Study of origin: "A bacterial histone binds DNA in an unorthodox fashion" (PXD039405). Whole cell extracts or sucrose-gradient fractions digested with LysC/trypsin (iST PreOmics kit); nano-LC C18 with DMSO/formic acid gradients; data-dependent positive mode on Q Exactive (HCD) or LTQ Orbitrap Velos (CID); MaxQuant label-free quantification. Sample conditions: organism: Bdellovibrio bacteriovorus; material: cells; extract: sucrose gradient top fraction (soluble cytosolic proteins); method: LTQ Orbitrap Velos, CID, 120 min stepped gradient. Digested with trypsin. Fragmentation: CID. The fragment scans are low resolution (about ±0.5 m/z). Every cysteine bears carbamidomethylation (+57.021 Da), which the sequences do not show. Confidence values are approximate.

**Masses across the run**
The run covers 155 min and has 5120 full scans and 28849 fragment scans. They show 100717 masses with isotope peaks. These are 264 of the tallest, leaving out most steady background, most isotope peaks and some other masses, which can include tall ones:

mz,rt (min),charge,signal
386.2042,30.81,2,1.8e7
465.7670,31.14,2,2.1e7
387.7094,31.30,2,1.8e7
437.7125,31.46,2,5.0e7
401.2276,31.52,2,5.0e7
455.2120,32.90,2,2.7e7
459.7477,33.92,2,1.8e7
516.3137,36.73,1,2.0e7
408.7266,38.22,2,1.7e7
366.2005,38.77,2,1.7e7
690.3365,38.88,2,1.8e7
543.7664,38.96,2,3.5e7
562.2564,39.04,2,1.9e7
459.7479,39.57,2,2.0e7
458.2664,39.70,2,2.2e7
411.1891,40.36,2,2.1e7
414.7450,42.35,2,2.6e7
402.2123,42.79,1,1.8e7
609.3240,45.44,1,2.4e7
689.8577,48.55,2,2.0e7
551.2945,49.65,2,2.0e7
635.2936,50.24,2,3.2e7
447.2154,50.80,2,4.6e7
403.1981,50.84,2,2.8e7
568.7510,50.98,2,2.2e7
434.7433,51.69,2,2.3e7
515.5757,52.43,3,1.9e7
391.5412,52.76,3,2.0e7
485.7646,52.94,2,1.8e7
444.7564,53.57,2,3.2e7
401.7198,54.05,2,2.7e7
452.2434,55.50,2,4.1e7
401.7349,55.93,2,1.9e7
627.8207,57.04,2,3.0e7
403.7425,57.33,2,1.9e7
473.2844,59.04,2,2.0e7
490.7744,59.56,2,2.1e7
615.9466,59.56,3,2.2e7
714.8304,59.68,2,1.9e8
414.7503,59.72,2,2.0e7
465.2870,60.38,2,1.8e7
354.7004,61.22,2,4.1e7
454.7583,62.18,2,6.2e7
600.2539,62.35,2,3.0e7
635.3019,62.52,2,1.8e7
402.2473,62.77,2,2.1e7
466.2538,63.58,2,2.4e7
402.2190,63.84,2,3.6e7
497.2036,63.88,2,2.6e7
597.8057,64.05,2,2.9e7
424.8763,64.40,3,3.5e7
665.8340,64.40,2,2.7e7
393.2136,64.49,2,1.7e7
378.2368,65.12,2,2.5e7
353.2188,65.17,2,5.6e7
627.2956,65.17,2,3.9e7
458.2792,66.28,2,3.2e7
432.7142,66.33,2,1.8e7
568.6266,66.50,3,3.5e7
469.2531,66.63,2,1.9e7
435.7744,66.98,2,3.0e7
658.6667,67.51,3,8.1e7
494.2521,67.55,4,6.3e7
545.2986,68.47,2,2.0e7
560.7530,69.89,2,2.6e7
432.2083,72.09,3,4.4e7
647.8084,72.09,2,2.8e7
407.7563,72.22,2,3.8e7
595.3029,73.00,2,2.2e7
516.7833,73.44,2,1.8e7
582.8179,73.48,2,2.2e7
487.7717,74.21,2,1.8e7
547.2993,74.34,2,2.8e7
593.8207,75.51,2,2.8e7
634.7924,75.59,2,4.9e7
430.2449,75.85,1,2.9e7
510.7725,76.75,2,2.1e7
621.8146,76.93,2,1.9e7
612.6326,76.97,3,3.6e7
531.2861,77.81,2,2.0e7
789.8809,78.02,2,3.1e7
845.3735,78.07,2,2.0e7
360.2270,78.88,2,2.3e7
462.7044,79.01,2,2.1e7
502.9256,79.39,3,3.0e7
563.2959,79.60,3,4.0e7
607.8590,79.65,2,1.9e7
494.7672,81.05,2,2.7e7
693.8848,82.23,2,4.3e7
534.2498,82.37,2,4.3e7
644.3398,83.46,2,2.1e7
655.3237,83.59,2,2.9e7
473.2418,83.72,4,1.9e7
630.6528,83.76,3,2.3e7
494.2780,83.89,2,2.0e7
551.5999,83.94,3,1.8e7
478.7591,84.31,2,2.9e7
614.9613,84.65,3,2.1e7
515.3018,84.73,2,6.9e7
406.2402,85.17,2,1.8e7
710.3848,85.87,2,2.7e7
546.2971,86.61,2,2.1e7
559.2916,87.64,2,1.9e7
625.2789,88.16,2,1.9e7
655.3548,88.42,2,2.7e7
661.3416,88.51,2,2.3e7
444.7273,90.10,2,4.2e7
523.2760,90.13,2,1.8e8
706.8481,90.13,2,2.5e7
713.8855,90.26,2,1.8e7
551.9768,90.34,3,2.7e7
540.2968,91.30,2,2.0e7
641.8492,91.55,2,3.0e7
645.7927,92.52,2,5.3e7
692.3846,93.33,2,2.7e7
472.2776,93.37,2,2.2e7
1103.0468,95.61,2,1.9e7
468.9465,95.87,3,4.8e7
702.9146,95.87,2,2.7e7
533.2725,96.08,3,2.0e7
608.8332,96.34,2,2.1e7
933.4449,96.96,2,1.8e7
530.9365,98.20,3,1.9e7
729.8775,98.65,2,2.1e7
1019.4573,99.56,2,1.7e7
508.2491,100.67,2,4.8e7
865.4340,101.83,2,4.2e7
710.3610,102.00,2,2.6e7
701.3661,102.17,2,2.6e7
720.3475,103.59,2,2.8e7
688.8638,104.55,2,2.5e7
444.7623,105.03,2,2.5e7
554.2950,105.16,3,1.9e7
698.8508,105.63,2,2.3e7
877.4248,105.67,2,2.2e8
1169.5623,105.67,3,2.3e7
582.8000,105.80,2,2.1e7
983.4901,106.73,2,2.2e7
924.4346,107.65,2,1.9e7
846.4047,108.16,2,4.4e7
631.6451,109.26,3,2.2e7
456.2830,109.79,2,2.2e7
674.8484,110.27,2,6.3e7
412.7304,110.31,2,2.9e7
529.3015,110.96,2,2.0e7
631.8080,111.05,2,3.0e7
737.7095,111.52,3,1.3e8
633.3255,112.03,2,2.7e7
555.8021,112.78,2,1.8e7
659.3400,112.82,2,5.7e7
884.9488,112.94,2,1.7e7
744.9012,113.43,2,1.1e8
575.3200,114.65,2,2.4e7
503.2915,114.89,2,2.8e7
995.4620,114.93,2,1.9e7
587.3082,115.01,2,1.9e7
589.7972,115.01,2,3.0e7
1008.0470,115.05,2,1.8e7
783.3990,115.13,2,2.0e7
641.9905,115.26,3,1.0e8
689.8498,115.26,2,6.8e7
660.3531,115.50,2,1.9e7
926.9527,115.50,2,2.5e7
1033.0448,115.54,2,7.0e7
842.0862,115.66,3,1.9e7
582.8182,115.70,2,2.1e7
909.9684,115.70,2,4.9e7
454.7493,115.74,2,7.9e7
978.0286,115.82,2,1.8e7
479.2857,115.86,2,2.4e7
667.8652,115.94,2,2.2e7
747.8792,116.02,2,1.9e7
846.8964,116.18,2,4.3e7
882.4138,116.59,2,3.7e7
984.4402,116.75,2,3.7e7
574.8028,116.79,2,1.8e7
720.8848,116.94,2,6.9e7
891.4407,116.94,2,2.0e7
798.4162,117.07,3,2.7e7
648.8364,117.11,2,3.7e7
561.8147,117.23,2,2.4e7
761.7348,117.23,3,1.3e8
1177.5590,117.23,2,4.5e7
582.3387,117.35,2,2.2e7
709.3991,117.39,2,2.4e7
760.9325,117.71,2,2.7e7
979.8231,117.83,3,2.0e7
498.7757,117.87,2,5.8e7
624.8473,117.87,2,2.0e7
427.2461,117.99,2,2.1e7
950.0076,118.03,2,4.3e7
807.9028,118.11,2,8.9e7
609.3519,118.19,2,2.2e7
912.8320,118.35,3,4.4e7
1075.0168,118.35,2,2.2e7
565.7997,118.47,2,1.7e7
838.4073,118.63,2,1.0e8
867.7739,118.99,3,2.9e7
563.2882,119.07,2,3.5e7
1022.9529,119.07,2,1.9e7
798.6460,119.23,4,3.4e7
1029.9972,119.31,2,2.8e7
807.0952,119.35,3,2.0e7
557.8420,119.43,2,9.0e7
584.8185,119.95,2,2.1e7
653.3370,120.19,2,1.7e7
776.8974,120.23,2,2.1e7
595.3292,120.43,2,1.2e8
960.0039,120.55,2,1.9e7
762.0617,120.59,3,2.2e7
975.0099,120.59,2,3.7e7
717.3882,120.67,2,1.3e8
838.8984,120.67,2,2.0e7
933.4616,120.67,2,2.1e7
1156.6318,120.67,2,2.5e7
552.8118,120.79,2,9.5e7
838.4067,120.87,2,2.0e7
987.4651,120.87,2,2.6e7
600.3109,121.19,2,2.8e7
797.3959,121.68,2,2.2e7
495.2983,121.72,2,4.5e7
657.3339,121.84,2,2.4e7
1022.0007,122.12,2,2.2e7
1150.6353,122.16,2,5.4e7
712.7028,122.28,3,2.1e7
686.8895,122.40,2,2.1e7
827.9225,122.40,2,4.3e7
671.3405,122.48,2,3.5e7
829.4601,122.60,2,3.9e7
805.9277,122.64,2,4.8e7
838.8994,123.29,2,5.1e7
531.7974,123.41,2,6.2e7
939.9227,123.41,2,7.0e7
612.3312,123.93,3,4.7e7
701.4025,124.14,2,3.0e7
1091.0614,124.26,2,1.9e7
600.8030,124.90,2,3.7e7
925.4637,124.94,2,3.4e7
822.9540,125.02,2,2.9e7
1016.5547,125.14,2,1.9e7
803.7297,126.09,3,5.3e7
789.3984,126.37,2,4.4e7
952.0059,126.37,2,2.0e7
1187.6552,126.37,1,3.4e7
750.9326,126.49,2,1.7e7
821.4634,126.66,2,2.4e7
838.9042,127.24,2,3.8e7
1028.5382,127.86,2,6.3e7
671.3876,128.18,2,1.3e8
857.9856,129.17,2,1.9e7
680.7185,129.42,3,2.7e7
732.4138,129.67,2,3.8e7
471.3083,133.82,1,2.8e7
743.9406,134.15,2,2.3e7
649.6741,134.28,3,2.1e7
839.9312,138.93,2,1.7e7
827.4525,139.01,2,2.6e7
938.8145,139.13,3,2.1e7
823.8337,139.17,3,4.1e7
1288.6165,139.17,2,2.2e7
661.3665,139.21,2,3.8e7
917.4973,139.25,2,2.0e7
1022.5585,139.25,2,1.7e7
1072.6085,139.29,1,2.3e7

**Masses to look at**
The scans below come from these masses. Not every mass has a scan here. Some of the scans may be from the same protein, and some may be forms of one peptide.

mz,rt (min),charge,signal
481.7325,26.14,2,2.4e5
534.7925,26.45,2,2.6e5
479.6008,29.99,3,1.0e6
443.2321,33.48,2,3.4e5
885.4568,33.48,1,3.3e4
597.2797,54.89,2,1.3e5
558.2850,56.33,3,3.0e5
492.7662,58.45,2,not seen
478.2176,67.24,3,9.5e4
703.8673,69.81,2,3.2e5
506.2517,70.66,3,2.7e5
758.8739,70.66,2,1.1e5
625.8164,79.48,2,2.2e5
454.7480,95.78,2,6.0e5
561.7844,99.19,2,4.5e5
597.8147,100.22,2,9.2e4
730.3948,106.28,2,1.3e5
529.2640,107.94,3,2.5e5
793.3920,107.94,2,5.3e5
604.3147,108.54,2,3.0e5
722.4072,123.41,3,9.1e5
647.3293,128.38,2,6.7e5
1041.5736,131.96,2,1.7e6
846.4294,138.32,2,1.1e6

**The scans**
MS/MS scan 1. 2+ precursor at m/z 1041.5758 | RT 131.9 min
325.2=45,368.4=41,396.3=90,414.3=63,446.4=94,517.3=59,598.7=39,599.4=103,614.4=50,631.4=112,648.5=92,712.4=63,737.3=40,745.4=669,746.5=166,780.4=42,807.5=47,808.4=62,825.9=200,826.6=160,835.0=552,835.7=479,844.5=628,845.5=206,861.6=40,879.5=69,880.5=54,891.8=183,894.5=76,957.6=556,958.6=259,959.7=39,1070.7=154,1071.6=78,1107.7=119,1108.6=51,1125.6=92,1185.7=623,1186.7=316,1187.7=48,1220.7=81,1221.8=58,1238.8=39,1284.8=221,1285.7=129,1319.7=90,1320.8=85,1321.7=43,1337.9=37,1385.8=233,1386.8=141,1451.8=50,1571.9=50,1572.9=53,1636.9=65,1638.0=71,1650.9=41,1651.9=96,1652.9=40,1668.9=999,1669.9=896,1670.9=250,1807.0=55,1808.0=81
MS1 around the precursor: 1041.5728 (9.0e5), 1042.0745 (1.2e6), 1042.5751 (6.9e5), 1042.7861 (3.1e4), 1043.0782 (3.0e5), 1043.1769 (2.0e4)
What it could be:
1. AAASLPWTVDILVNNAGITR (confidence 0.99)
From: 3-oxoacyl-(Acyl carrier protein) reductase (fabG, Q6MR20)
Fragment annotation: 396.3 b5-H2O | 414.3 b5 | 446.4 y4 | 517.3 y5 | 614.4 y6-NH3 | 631.4 y6 | 745.4 y7 | 746.5 y7 isotope | 780.4 b8-H2O | 835.0 y15++ | 844.5 y8 | 845.5 y8 isotope | 879.5 b9-H2O | 891.8 y16++ | 957.6 y9 | 958.6 y9 isotope | 1070.7 y10 | 1071.6 y10 isotope | 1107.7 b11-H2O | 1108.6 b11-H2O isotope | 1125.6 b11 | 1185.7 y11 | 1186.7 y11 isotope | 1220.7 b12-H2O | 1221.8 b12-H2O isotope | 1238.8 b12 | 1284.8 y12 | 1285.7 y12 isotope | 1319.7 b13-H2O | 1320.8 b13-H2O isotope | 1337.9 b13 | 1385.8 y13 | 1386.8 y13 isotope | 1451.8 b14 | 1571.9 y14 | 1572.9 y14 isotope | 1636.9 b16 | 1638.0 b16 isotope | 1650.9 y15-H2O | 1651.9 y15-NH3 | 1652.9 y15-NH3 isotope | 1668.9 y15 | 1669.9 y15 isotope | 1807.0 b18

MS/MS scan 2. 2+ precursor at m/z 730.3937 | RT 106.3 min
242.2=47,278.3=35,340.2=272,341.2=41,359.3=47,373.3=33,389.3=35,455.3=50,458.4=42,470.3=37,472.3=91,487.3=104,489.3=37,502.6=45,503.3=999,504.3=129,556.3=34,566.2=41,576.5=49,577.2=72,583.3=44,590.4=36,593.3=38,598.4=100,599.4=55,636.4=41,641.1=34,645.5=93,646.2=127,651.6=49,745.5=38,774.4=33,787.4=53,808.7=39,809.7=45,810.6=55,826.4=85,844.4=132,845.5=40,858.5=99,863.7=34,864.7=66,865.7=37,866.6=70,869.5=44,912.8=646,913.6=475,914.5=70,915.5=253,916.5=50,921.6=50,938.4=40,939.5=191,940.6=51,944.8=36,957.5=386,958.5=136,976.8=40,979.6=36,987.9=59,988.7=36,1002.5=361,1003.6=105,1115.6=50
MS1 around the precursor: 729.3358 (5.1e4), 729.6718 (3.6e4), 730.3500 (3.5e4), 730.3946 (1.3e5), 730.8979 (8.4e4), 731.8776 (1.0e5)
What it could be:
1. VASSLSGEILPQMK (confidence 0.99)
From: AroE protein (aroE, Q6MMW5)
Fragment annotation: 278.3 y2 | 389.3 y3-NH3 | 503.3 y4 | 504.3 y4 isotope | 598.4 y5-H2O | 645.5 y12++ | 826.4 b9-H2O | 844.4 b9 | 845.5 b9 isotope | 858.5 y7 | 915.5 y8 | 916.5 y8 isotope | 939.5 b10-H2O | 940.6 b10-H2O isotope | 957.5 b10 | 958.5 b10 isotope | 1002.5 y9 | 1003.6 y9 isotope | 1115.6 y10

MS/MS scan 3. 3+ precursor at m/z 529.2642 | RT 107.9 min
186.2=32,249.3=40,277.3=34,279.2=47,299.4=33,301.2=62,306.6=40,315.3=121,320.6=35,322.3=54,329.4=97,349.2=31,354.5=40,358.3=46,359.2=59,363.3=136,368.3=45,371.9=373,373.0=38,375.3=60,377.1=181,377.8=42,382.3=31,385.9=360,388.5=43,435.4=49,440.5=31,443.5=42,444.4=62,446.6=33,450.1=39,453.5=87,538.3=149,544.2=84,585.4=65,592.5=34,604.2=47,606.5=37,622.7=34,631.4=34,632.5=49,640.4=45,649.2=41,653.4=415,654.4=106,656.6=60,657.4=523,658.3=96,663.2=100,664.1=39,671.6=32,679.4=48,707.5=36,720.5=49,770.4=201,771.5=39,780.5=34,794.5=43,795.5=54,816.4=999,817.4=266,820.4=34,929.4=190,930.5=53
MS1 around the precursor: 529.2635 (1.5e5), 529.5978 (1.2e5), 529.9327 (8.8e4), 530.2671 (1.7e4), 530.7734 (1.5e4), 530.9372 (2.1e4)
What it could be:
1. GKDDQILYDYLDK (confidence 0.99)
From: Peptide chain release factor 3 (prfC, Q6ML87)
Fragment annotation: 186.2 b2 | 301.2 b3 | 329.4 b6++ | 358.3 y3-NH3 | 375.3 y3 | 385.9 b7++ | 538.3 y4 | 544.2 b5 | 606.5 b10++ | 653.4 y5 | 654.4 y5 isotope | 657.4 b6 | 658.3 b6 isotope | 663.2 b11++ | 720.5 b12++ | 770.4 b7 | 771.5 b7 isotope | 816.4 y6 | 817.4 y6 isotope | 929.4 y7 | 930.5 y7 isotope

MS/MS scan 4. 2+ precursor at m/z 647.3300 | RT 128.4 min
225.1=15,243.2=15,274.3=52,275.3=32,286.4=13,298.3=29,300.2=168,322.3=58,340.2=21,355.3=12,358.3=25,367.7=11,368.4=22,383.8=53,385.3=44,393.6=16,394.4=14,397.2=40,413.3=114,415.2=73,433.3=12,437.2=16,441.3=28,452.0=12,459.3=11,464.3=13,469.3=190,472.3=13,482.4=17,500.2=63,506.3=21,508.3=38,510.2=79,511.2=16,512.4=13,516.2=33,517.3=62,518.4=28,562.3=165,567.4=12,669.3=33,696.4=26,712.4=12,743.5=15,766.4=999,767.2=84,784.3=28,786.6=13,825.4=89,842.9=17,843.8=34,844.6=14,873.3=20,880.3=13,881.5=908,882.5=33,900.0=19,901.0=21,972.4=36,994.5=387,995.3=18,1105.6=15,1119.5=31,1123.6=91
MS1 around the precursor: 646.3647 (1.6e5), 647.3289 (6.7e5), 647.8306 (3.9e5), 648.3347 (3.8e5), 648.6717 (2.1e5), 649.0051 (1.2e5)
What it could be:
1. GLEIDPAEFFR (confidence 0.99)
From: Tryptophan halogenase (prnA, Q6MN71)
Fragment annotation: 300.2 b3 | 322.3 y2 | 383.8 y6++ | 385.3 a4 | 413.3 b4 | 441.3 y7++ | 469.3 y3 | 500.2 a5 | 510.2 b5-H2O | 511.2 b5-H2O isotope | 562.3 y9++ | 669.3 y5 | 696.4 b7 | 766.4 y6 | 825.4 b8 | 881.5 y7 | 882.5 y7 isotope | 972.4 b9 | 994.5 y8 | 1119.5 b10 | 1123.6 y9

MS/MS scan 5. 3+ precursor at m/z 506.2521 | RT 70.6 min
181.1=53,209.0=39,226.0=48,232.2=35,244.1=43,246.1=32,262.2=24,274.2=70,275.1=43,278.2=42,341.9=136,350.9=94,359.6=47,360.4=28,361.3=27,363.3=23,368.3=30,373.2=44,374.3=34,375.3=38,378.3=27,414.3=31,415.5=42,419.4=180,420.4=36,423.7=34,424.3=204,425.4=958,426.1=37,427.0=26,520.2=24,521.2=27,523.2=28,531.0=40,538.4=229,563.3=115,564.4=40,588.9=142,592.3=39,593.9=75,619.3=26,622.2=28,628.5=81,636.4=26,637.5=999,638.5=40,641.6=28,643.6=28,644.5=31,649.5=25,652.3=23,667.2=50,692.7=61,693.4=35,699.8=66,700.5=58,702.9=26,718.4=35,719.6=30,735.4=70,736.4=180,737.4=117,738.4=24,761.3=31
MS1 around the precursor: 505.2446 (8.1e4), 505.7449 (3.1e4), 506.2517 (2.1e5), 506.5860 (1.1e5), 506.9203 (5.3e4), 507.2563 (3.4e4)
What it could be:
1. ENPTVEFHTSISR (confidence 0.99)
From: Peptide chain release factor 3 (prfC, Q6ML87)
Fragment annotation: 262.2 y2 | 341.9 y6-H2O++ | 350.9 y6++ | 375.3 y3 | 424.3 y7++ or b4-H2O | 425.4 y11+++ | 538.4 y9++ | 563.3 y5 | 564.4 y5 isotope | 588.9 y10++ | 628.5 b11++ or y11-H2O++ | 637.5 y11++ | 700.5 y6

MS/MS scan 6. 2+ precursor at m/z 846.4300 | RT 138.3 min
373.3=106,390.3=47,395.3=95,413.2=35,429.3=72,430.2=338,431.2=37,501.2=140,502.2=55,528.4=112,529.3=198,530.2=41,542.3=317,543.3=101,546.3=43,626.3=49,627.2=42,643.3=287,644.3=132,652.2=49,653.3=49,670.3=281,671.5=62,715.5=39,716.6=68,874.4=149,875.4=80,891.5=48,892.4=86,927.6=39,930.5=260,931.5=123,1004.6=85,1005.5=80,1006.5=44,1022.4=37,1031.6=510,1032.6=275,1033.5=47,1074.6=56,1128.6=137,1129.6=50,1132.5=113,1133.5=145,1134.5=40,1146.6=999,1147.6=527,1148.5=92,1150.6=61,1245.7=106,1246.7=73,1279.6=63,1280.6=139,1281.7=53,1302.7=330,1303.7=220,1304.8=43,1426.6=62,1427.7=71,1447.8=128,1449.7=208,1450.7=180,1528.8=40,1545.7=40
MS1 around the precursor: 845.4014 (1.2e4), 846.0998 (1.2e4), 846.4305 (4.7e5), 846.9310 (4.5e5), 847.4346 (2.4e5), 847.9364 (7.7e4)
What it could be:
1. QNFGVDTFLQFFTK (confidence 0.99)
From: Peptide chain release factor 3 (prfC, Q6ML87)
Fragment annotation: 373.3 b3-NH3 | 390.3 b3 | 395.3 y3 | 429.3 b4-H2O | 430.2 b4-NH3 | 431.2 b4-NH3 isotope | 528.4 b5-H2O | 529.3 b5-NH3 | 530.2 b5-NH3 isotope | 542.3 y4 | 543.3 y4 isotope | 546.3 b5 | 643.3 b6-H2O | 670.3 y5 | 671.5 y5 isotope | 891.5 b8-H2O | 892.4 b8-NH3 | 930.5 y7 | 931.5 y7 isotope | 1022.4 b9 | 1031.6 y8 | 1032.6 y8 isotope | 1128.6 y9-H2O | 1132.5 b10-H2O | 1133.5 b10-NH3 | 1134.5 b10-NH3 isotope | 1146.6 y9 | 1147.6 y9 isotope | 1150.6 b10 | 1245.7 y10 | 1246.7 y10 isotope | 1279.6 b11-H2O | 1280.6 b11-NH3 | 1281.7 b11-NH3 isotope | 1302.7 y11 | 1303.7 y11 isotope | 1426.6 b12-H2O | 1427.7 b12-NH3 | 1449.7 y12 | 1450.7 y12 isotope | 1528.8 b13-NH3

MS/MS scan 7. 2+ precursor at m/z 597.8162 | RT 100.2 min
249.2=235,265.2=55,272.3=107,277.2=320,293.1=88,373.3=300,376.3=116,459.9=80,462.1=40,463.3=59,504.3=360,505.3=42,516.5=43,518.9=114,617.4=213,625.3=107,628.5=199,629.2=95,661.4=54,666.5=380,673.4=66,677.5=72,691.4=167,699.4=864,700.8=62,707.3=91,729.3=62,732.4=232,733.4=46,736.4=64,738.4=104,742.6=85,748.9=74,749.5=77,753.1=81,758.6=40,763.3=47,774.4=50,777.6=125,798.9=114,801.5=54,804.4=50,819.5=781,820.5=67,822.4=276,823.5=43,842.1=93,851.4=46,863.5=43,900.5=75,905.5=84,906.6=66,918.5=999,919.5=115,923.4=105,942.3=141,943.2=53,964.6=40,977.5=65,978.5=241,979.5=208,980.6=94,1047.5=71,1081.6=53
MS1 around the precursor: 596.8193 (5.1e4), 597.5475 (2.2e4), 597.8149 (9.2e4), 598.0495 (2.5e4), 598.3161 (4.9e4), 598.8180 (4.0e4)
What it could be:
1. IYVSDIMTPR (confidence 0.99)
From: Mg2+ and Co2+ transporter (corB, Q6MP82)
Fragment annotation: 249.2 a2 | 272.3 y2 | 277.2 b2 | 373.3 y3 | 376.3 b3 | 459.9 y8++ | 463.3 b4 | 504.3 y4 | 505.3 y4 isotope | 617.4 y5 | 673.4 b6-H2O | 691.4 b6 | 732.4 y6 | 733.4 y6 isotope | 801.5 y7-H2O | 804.4 b7-H2O | 819.5 y7 | 820.5 y7 isotope | 822.4 b7 | 823.5 b7 isotope | 900.5 y8-H2O | 905.5 b8-H2O | 918.5 y8 | 919.5 y8 isotope | 923.4 b8 | 1081.6 y9

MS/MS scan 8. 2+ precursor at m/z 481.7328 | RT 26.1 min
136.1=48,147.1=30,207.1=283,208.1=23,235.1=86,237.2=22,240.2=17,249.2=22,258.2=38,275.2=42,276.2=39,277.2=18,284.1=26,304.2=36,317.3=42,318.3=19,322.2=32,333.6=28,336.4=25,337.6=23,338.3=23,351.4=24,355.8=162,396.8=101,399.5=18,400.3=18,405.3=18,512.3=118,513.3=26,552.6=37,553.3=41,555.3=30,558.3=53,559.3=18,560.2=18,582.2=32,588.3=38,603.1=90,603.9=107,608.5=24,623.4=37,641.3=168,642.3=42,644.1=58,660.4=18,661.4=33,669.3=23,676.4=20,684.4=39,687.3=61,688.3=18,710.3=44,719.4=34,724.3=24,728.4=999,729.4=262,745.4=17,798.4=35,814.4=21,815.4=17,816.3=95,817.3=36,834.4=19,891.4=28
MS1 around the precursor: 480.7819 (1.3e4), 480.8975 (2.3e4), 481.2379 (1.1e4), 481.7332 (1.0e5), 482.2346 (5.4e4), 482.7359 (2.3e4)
What it could be:
1. AYSEHVEK (confidence 0.99)
From: Soluble lytic murein transglycosylase (Bd2711, Q6MJQ8)
Fragment annotation: 136.1 imm(Y) | 147.1 y1 | 207.1 a2 | 235.1 b2 | 258.2 y2-H2O | 304.2 b3-H2O | 322.2 b3 | 355.8 y6-H2O++ | 512.3 y4 | 513.3 y4 isotope | 588.3 b5 | 623.4 y5-H2O | 641.3 y5 | 642.3 y5 isotope | 669.3 b6-H2O | 687.3 b6 | 688.3 b6 isotope | 710.3 y6-H2O | 728.4 y6 | 729.4 y6 isotope | 798.4 b7-H2O | 816.3 b7 | 817.3 b7 isotope | 891.4 y7

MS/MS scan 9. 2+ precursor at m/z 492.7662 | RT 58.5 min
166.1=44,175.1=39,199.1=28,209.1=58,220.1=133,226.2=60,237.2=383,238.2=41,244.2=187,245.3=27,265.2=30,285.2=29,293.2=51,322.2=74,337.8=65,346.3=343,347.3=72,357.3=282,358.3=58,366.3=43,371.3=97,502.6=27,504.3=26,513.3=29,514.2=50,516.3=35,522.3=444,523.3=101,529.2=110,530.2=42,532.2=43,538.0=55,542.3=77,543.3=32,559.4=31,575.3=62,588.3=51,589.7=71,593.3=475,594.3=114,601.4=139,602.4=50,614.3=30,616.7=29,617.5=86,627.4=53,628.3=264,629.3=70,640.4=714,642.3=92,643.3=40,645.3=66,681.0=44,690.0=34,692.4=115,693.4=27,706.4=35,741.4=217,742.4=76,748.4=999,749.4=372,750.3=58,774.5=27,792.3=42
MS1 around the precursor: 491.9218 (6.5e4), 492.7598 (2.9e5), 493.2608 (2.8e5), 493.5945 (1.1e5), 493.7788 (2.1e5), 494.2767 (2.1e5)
What it could be:
1. VHFEDIPK (confidence 0.90)
From: Peptide chain release factor 3 (prfC, Q6ML87)
Fragment annotation: 209.1 a2 | 220.1 b2-NH3 | 226.2 y2-H2O | 237.2 b2 | 244.2 y2 | 357.3 y3 | 358.3 y3 isotope | 371.3 b6++ | 513.3 b4 | 601.4 y5 | 602.4 y5 isotope | 628.3 b5 | 629.3 b5 isotope | 741.4 b6 | 742.4 b6 isotope | 748.4 y6 | 749.4 y6 isotope

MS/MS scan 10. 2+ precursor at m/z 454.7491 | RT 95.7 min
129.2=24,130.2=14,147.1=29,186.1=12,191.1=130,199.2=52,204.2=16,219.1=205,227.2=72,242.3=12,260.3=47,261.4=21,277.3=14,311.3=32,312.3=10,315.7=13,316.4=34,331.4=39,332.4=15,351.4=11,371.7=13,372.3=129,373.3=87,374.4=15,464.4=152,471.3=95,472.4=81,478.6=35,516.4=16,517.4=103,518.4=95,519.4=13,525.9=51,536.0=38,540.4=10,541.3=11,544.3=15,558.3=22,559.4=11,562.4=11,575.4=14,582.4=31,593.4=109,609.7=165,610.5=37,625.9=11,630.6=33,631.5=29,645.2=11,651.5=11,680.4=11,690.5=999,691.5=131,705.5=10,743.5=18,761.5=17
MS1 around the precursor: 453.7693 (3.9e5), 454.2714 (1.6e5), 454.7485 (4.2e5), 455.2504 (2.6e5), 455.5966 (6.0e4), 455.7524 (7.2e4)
What it could be:
1. FAPELFGK (confidence 0.99)
From: Peptide chain release factor 3 (prfC, Q6ML87)
Fragment annotation: 129.2 y1-H2O | 147.1 y1 | 191.1 a2 | 219.1 b2 | 316.4 b3 | 372.3 y7-H2O++ | 464.4 y4 | 558.3 b5 | 559.4 b5 isotope | 593.4 y5 | 690.5 y6 | 691.5 y6 isotope

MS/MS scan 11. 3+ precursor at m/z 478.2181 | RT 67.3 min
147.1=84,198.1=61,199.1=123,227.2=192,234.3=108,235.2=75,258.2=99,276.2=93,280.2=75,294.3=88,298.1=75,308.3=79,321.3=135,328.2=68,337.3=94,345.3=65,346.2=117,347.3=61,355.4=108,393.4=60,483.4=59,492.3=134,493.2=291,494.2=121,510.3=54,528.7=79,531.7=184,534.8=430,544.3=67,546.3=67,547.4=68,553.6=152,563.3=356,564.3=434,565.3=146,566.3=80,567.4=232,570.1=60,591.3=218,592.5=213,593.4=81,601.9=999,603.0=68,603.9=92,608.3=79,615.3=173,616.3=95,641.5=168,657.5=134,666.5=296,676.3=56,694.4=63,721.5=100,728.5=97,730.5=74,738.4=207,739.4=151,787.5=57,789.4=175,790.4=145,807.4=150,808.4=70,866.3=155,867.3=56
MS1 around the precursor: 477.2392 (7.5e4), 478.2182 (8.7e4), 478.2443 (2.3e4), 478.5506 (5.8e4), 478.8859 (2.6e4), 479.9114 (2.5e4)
What it could be:
1. TEDHYGYVFSSK (confidence 0.99)
From: Tryptophan halogenase (prnA, Q6MN71)
Fragment annotation: 147.1 y1 | 234.3 y2 | 321.3 y3 | 328.2 b3-H2O | 346.2 b3 | 544.3 y9++ | 567.4 y5 | 591.3 b10-H2O++ | 601.9 y10++ | 666.5 y11++ | 730.5 y6 | 787.5 y7 | 866.3 b7 | 867.3 b7 isotope

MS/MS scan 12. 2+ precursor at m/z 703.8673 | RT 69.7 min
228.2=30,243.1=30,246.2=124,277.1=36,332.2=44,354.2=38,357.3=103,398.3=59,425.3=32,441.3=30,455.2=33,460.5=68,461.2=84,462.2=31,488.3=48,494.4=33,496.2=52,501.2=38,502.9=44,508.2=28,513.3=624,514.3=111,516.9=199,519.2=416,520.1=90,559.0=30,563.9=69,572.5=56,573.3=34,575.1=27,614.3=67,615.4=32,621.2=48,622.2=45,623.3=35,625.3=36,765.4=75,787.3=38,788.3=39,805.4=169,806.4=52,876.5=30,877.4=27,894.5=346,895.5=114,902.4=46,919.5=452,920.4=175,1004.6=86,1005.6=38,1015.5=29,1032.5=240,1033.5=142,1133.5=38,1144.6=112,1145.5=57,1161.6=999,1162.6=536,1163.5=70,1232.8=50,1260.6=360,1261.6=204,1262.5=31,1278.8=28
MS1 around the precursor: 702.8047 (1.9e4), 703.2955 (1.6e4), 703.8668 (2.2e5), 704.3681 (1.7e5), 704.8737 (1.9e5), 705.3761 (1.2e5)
What it could be:
1. RLQDEYNLEVK (confidence 0.99)
From: Peptide chain release factor 3 (prfC, Q6ML87)
Fragment annotation: 228.2 y2-H2O | 246.2 y2 | 398.3 b3 | 488.3 y4 | 496.2 b4-NH3 | 513.3 b4 | 514.3 b4 isotope | 516.9 b8++ | 614.3 a5 | 625.3 b5-NH3 | 765.4 y6 | 787.3 b6-H2O | 788.3 b6-NH3 | 805.4 b6 | 806.4 b6 isotope | 876.5 y7-H2O | 894.5 y7 | 895.5 y7 isotope | 902.4 b7-NH3 | 919.5 b7 | 920.4 b7 isotope | 1004.6 a8 | 1015.5 b8-NH3 | 1032.5 b8 | 1033.5 b8 isotope | 1144.6 b9-NH3 | 1145.5 b9-NH3 isotope | 1161.6 b9 | 1162.6 b9 isotope | 1260.6 b10 | 1261.6 b10 isotope

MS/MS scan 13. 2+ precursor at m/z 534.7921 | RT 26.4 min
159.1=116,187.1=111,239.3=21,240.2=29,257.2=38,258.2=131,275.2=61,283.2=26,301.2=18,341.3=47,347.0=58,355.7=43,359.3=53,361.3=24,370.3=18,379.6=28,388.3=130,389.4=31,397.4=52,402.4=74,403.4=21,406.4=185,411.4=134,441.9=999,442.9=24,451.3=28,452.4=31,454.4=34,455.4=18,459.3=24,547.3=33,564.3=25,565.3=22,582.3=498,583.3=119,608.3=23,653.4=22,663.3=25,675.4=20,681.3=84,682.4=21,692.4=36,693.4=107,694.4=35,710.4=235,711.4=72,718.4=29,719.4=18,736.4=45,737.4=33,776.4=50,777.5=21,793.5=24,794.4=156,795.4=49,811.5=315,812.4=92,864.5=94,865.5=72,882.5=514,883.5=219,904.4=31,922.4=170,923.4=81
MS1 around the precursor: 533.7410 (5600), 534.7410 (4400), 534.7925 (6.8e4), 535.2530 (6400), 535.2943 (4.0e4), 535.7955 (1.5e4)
What it could be: none found

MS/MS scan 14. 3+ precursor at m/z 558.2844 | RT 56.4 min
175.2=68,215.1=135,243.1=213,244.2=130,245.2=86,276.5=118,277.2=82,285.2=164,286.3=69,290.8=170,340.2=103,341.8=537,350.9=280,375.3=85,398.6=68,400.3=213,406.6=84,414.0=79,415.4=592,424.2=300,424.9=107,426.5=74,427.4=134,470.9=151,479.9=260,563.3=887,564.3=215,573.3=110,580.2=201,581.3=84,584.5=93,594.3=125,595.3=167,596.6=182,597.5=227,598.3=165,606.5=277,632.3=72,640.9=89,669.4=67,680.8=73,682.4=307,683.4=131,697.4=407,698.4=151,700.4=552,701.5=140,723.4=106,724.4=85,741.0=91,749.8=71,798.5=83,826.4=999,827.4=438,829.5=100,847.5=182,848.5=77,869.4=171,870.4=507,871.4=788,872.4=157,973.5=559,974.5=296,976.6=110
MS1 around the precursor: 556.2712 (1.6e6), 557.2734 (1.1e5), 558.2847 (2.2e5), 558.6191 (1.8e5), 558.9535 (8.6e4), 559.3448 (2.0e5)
Against scan 5, the neutral mass is about 156.10 Da heavier. The peaks in common include that scan's y3, y5, y6 and y6++.
What it could be:
1. RENPTVEFHTSISR (confidence 0.99)
From: Peptide chain release factor 3 (prfC, Q6ML87)
Fragment annotation: 175.2 y1 | 350.9 y6++ | 375.3 y3 | 400.3 b3 | 414.0 b7++ | 415.4 y7-H2O++ | 424.2 y7++ | 479.9 y8-H2O++ | 563.3 y5 | 564.3 y5 isotope | 597.5 b10-H2O++ | 606.5 b10++ | 640.9 b11-H2O++ | 669.4 a6 | 682.4 y6-H2O | 683.4 y6-H2O isotope | 697.4 b6 | 698.4 b6 isotope | 700.4 y6 | 701.5 y6 isotope | 741.0 b13-H2O++ | 826.4 b7 | 827.4 b7 isotope | 829.5 y7-H2O | 847.5 y7 | 848.5 y7 isotope | 973.5 b8 | 974.5 b8 isotope | 976.6 y8

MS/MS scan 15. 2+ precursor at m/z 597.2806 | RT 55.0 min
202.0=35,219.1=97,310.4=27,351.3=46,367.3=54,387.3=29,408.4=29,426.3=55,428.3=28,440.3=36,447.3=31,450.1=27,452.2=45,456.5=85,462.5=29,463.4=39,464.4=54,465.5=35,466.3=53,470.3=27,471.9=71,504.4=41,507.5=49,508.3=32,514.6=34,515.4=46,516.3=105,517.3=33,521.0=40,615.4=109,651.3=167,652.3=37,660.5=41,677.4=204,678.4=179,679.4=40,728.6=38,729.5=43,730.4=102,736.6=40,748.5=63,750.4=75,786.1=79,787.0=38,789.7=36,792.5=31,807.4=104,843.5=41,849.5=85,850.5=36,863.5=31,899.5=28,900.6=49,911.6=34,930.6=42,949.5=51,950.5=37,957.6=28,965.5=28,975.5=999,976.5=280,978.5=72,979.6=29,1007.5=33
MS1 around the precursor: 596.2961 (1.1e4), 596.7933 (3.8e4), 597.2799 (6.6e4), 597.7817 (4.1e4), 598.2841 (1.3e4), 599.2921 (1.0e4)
What it could be:
1. AM[Oxidation]PAEVLDGM[Oxidation]K (confidence 0.99)
From: 3-oxoacyl-(Acyl carrier protein) reductase (fabG, Q6MR20)
Fragment annotation: 219.1 b2 | 351.3 y3 | 387.3 b4 | 466.3 y4 | 516.3 b5 | 517.3 b5 isotope | 615.4 b6 | 660.5 y6-H2O | 678.4 y6 | 679.4 y6 isotope | 807.4 y7 | 843.5 b8 | 900.6 b9 | 957.6 y9-H2O | 975.5 y9 | 976.5 y9 isotope

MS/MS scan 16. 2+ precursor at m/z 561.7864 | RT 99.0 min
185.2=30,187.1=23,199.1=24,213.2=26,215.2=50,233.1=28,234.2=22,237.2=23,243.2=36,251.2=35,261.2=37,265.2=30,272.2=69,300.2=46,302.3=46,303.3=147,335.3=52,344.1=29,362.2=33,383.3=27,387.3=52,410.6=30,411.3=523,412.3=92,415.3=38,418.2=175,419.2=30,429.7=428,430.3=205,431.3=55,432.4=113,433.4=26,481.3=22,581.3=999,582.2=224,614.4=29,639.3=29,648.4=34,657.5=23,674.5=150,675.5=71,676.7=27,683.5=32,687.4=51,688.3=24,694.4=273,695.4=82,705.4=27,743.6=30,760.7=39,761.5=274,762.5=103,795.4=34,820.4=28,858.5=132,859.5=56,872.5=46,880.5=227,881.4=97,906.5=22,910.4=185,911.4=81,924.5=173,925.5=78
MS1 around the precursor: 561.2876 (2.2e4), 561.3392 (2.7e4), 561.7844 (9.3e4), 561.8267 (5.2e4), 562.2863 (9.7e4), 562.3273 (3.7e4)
What it could be:
1. EIWIYDQR (confidence 0.98)
From: Peptide chain release factor 3 (prfC, Q6ML87)
Fragment annotation: 215.2 a2 | 243.2 b2 | 303.3 y2 | 411.3 b3-H2O | 412.3 b3-H2O isotope | 418.2 y3 | 419.2 y3 isotope | 581.3 y4 | 582.2 y4 isotope | 687.4 b5-H2O | 688.3 b5-H2O isotope | 694.4 y5 | 695.4 y5 isotope | 705.4 b5 | 820.4 b6 | 880.5 y6 | 881.4 y6 isotope

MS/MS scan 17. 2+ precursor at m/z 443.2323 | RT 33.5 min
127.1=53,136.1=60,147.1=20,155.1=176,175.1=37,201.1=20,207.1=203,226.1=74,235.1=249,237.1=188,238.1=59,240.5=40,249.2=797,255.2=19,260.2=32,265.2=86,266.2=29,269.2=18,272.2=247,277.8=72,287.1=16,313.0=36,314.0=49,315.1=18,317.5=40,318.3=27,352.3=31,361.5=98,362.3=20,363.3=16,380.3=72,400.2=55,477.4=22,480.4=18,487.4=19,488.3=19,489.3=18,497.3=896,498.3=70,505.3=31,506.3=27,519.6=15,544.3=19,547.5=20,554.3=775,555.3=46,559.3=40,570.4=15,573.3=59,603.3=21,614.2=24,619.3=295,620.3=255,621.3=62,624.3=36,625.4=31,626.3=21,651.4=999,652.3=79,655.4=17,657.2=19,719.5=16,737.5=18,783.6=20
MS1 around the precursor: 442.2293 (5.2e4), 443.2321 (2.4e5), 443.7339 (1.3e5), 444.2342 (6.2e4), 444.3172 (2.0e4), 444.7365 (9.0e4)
What it could be:
1. YAPGPQPR (confidence 0.99)
From: Peptide chain release factor 3 (prfC, Q6ML87)
Fragment annotation: 175.1 y1 | 207.1 a2 | 235.1 b2 | 249.2 y4++ | 272.2 y2 | 277.8 y5++ | 400.2 y3 | 497.3 y4 | 498.3 y4 isotope | 554.3 y5 | 555.3 y5 isotope | 651.4 y6 | 652.3 y6 isotope

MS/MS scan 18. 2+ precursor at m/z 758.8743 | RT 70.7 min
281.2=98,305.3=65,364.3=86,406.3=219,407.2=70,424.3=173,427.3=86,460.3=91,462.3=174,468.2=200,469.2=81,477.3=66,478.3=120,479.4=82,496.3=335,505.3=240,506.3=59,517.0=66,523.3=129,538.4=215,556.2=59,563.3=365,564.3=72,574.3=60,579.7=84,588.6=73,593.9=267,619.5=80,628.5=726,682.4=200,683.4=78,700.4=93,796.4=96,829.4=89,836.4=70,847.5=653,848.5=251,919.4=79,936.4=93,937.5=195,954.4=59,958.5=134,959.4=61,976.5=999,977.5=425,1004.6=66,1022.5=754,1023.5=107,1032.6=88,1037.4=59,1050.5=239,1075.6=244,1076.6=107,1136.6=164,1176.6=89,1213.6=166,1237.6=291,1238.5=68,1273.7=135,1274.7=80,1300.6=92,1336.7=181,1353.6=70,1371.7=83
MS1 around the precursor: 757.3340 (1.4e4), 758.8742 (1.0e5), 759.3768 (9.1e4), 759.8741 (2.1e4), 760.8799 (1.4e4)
The same neutral mass as scan 5, at another charge and at about the same time. Recurring here: scan 5's y5, y6 and y9++.
What it could be:
1. ENPTVEFHTSISR (confidence 0.99)
From: Peptide chain release factor 3 (prfC, Q6ML87)
Fragment annotation: 424.3 b4-H2O or y7++ | 462.3 y4 | 523.3 b5-H2O | 538.4 y9++ | 563.3 y5 | 564.3 y5 isotope | 628.5 b11++ or y11-H2O++ | 682.4 y6-H2O | 700.4 y6 | 829.4 y7-H2O | 847.5 y7 | 848.5 y7 isotope | 936.4 b8-H2O | 937.5 b8-NH3 | 954.4 b8 | 958.5 y8-H2O | 976.5 y8 | 977.5 y8 isotope | 1037.4 b9-H2O | 1075.6 y9 | 1076.6 y9 isotope | 1176.6 y10 | 1237.6 b11-H2O | 1273.7 y11 | 1274.7 y11 isotope

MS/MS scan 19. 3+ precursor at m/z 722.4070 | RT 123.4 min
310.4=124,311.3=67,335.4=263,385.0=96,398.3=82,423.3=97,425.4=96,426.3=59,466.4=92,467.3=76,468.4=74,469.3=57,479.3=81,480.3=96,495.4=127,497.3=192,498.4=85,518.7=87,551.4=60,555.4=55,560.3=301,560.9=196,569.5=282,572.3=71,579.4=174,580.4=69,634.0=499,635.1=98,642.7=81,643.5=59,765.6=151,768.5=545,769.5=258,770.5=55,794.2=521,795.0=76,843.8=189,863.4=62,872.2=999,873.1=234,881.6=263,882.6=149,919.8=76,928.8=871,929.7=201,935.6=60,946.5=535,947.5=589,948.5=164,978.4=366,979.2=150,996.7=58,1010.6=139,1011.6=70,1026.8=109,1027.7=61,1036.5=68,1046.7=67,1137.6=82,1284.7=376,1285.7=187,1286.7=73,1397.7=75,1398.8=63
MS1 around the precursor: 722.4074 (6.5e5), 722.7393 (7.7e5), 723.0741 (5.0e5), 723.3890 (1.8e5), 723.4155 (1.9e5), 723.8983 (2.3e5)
What it could be:
1. IPVIGVGESTTTEIVPFLHR (confidence 0.99)
From: Tryptophan halogenase (prnA, Q6MN71)
Fragment annotation: 310.4 b3 | 335.4 y5++ | 385.0 y6++ | 423.3 b4 | 425.4 y3 | 480.3 b5 | 551.4 a6 | 555.4 y4-NH3 | 569.5 b12-H2O++ | 572.3 y4 | 579.4 b6 | 580.4 b6 isotope | 634.0 b13-H2O++ | 642.7 b13++ | 765.6 y13++ | 768.5 y6 | 769.5 y6 isotope | 794.2 y14++ | 843.8 y15++ | 872.2 y16++ | 881.6 y7 | 882.6 y7 isotope | 928.8 y17++ | 935.6 b10-H2O | 978.4 y18++ | 1010.6 y8 | 1011.6 y8 isotope | 1026.8 y19++ | 1036.5 b11-H2O | 1137.6 b12-H2O | 1284.7 b13 | 1285.7 b13 isotope | 1397.7 b14 | 1398.8 b14 isotope

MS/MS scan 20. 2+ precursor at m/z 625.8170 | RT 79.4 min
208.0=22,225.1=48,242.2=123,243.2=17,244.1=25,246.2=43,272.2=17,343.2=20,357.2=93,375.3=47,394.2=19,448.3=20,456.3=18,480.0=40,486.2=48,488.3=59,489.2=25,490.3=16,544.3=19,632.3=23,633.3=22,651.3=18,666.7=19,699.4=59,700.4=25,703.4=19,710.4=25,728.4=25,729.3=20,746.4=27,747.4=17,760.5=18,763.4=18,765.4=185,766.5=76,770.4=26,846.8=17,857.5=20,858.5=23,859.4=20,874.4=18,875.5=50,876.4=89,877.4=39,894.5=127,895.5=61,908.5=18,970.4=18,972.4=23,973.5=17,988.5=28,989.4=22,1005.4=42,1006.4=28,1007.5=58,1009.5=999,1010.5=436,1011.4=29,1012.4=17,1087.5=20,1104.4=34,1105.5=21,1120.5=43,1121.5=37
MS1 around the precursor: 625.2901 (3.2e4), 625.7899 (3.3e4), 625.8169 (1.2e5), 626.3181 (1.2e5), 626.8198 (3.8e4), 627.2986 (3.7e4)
Compared with scan 12, the neutral mass is about 156.10 Da lighter. The peaks in common include that scan's y2, y4, y6 and y7. Moved by the same mass: scan 12's b3 to 242.2 (b2 here), b4 to 357.2 (b3 here), b7 to 763.4 (b6 here), b8 to 876.4 (b7 here), b9 to 1005.4 (b8 here).
What it could be:
1. LQDEYNLEVK (confidence 0.99)
From: Peptide chain release factor 3 (prfC, Q6ML87)
Fragment annotation: 225.1 b2-NH3 | 242.2 b2 | 246.2 y2 | 357.2 b3 | 375.3 y3 | 486.2 b4 | 488.3 y4 | 489.2 y4 isotope | 632.3 b5-NH3 | 746.4 b6-NH3 | 763.4 b6 | 765.4 y6 | 766.5 y6 isotope | 858.5 b7-H2O | 876.4 b7 | 894.5 y7 | 895.5 y7 isotope | 988.5 b8-NH3 | 989.4 b8-NH3 isotope | 1005.4 b8 | 1006.4 b8 isotope | 1009.5 y8 | 1010.5 y8 isotope | 1104.4 b9 | 1105.5 b9 isotope | 1120.5 y9-NH3 | 1121.5 y9-NH3 isotope

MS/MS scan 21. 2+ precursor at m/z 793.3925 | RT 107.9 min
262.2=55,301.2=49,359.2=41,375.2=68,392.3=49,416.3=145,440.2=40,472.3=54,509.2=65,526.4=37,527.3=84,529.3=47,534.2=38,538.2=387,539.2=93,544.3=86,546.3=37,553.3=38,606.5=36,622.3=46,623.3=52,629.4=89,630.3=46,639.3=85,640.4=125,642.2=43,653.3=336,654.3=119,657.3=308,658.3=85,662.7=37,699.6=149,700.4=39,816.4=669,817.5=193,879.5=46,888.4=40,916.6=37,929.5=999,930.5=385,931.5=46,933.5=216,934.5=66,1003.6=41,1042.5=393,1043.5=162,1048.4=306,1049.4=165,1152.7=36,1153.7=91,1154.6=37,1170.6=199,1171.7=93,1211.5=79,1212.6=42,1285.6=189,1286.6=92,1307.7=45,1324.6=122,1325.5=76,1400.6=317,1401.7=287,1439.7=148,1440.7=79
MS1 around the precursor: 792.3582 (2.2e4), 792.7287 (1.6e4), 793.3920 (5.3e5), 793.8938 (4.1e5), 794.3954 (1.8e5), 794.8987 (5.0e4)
Same neutral mass as scan 3, in a different charge state and at about the same time. Shared peaks include that scan's b3, b5, b6, y3, y4, y5, y6 and y7.
What it could be:
1. GKDDQILYDYLDK (confidence 0.99)
From: Peptide chain release factor 3 (prfC, Q6ML87)
Fragment annotation: 262.2 y2 | 301.2 b3 | 375.2 y3 | 416.3 b4 | 527.3 b5-NH3 | 538.2 y4 | 539.2 y4 isotope | 544.3 b5 | 639.3 b6-H2O | 653.3 y5 | 654.3 y5 isotope | 657.3 b6 | 658.3 b6 isotope | 816.4 y6 | 817.5 y6 isotope | 929.5 y7 | 930.5 y7 isotope | 933.5 b8 | 934.5 b8 isotope | 1042.5 y8 | 1043.5 y8 isotope | 1048.4 b9 | 1049.4 b9 isotope | 1152.7 y9-H2O | 1170.6 y9 | 1171.7 y9 isotope | 1211.5 b10 | 1212.6 b10 isotope | 1285.6 y10 | 1286.6 y10 isotope | 1307.7 b11-NH3 | 1324.6 b11 | 1325.5 b11 isotope | 1400.6 y11 | 1401.7 y11 isotope | 1439.7 b12 | 1440.7 b12 isotope

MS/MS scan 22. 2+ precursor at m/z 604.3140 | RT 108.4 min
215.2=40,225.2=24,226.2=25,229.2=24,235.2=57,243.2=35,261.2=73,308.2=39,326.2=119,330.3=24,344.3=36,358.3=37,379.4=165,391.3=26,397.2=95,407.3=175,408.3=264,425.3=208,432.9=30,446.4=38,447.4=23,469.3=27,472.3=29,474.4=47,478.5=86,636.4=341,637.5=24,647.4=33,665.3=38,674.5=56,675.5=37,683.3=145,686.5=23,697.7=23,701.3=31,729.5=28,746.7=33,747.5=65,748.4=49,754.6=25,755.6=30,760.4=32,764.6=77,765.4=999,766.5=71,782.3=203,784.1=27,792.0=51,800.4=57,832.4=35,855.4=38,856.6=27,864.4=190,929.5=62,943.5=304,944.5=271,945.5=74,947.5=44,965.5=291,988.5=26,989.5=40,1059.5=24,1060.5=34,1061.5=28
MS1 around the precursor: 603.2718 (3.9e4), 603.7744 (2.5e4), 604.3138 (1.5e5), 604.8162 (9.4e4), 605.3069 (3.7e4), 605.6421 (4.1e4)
What it could be:
1. ELTVEEVFNK (confidence 0.99)
From: Mg2+ and Co2+ transporter (corB, Q6MP82)
Fragment annotation: 215.2 a2 | 225.2 b2-H2O | 261.2 y2 | 326.2 b3-H2O | 344.3 b3 | 391.3 y3-NH3 | 408.3 y3 | 425.3 b4-H2O | 636.4 y5 | 637.5 y5 isotope | 683.3 b6-H2O | 701.3 b6 | 747.5 y6-H2O | 765.4 y6 | 766.5 y6 isotope | 782.3 b7-H2O | 800.4 b7 | 864.4 y7 | 929.5 b8-H2O | 965.5 y8 | 1060.5 y9-H2O

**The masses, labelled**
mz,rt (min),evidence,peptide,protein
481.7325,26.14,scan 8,AYSEHVEK,Soluble lytic murein transglycosylase (Q6MJQ8)
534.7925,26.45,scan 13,not assigned,-
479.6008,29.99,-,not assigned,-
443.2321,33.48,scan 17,YAPGPQPR,prfC
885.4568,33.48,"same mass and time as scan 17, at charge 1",YAPGPQPR,prfC
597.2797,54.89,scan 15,AM[Oxidation]PAEVLDGM[Oxidation]K,fabG
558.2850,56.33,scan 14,RENPTVEFHTSISR,prfC
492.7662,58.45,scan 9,VHFEDIPK,prfC
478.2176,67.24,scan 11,TEDHYGYVFSSK,prnA
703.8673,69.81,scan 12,RLQDEYNLEVK,prfC
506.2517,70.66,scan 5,ENPTVEFHTSISR,prfC
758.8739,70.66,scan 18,ENPTVEFHTSISR,prfC
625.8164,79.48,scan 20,LQDEYNLEVK,prfC
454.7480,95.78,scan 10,FAPELFGK,prfC
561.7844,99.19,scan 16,EIWIYDQR,prfC
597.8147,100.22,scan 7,IYVSDIMTPR,corB
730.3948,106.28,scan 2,VASSLSGEILPQMK,aroE
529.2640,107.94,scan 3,GKDDQILYDYLDK,prfC
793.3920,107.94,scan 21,GKDDQILYDYLDK,prfC
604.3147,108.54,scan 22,ELTVEEVFNK,corB
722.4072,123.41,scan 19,IPVIGVGESTTTEIVPFLHR,prnA
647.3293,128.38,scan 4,GLEIDPAEFFR,prnA
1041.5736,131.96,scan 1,AAASLPWTVDILVNNAGITR,fabG
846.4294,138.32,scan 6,QNFGVDTFLQFFTK,prfC

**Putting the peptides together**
- Scans 1 and 15: 2 peptides of 3-oxoacyl-(Acyl carrier protein) reductase (fabG, Q6MR20). These scans cover residues 77-96 and 197-207 of its 249 residues.
- Scans 3, 5, 6, 9, 10, 12, 14, 16, 17, 18, 20 and 21: 10 peptides of Peptide chain release factor 3 (prfC, Q6ML87). These scans cover residues 190-197, 212-224, 264-285, 389-404, 458-468 and 520-533 of its 535 residues.
- Scans 4, 11 and 19: 3 peptides of Tryptophan halogenase (prnA, Q6MN71). These scans cover residues 63-93 and 287-298 of its 533 residues.
- Scans 7 and 22: 2 peptides of Mg2+ and Co2+ transporter (corB, Q6MP82). These scans cover residues 192-201 and 210-219 of its 346 residues.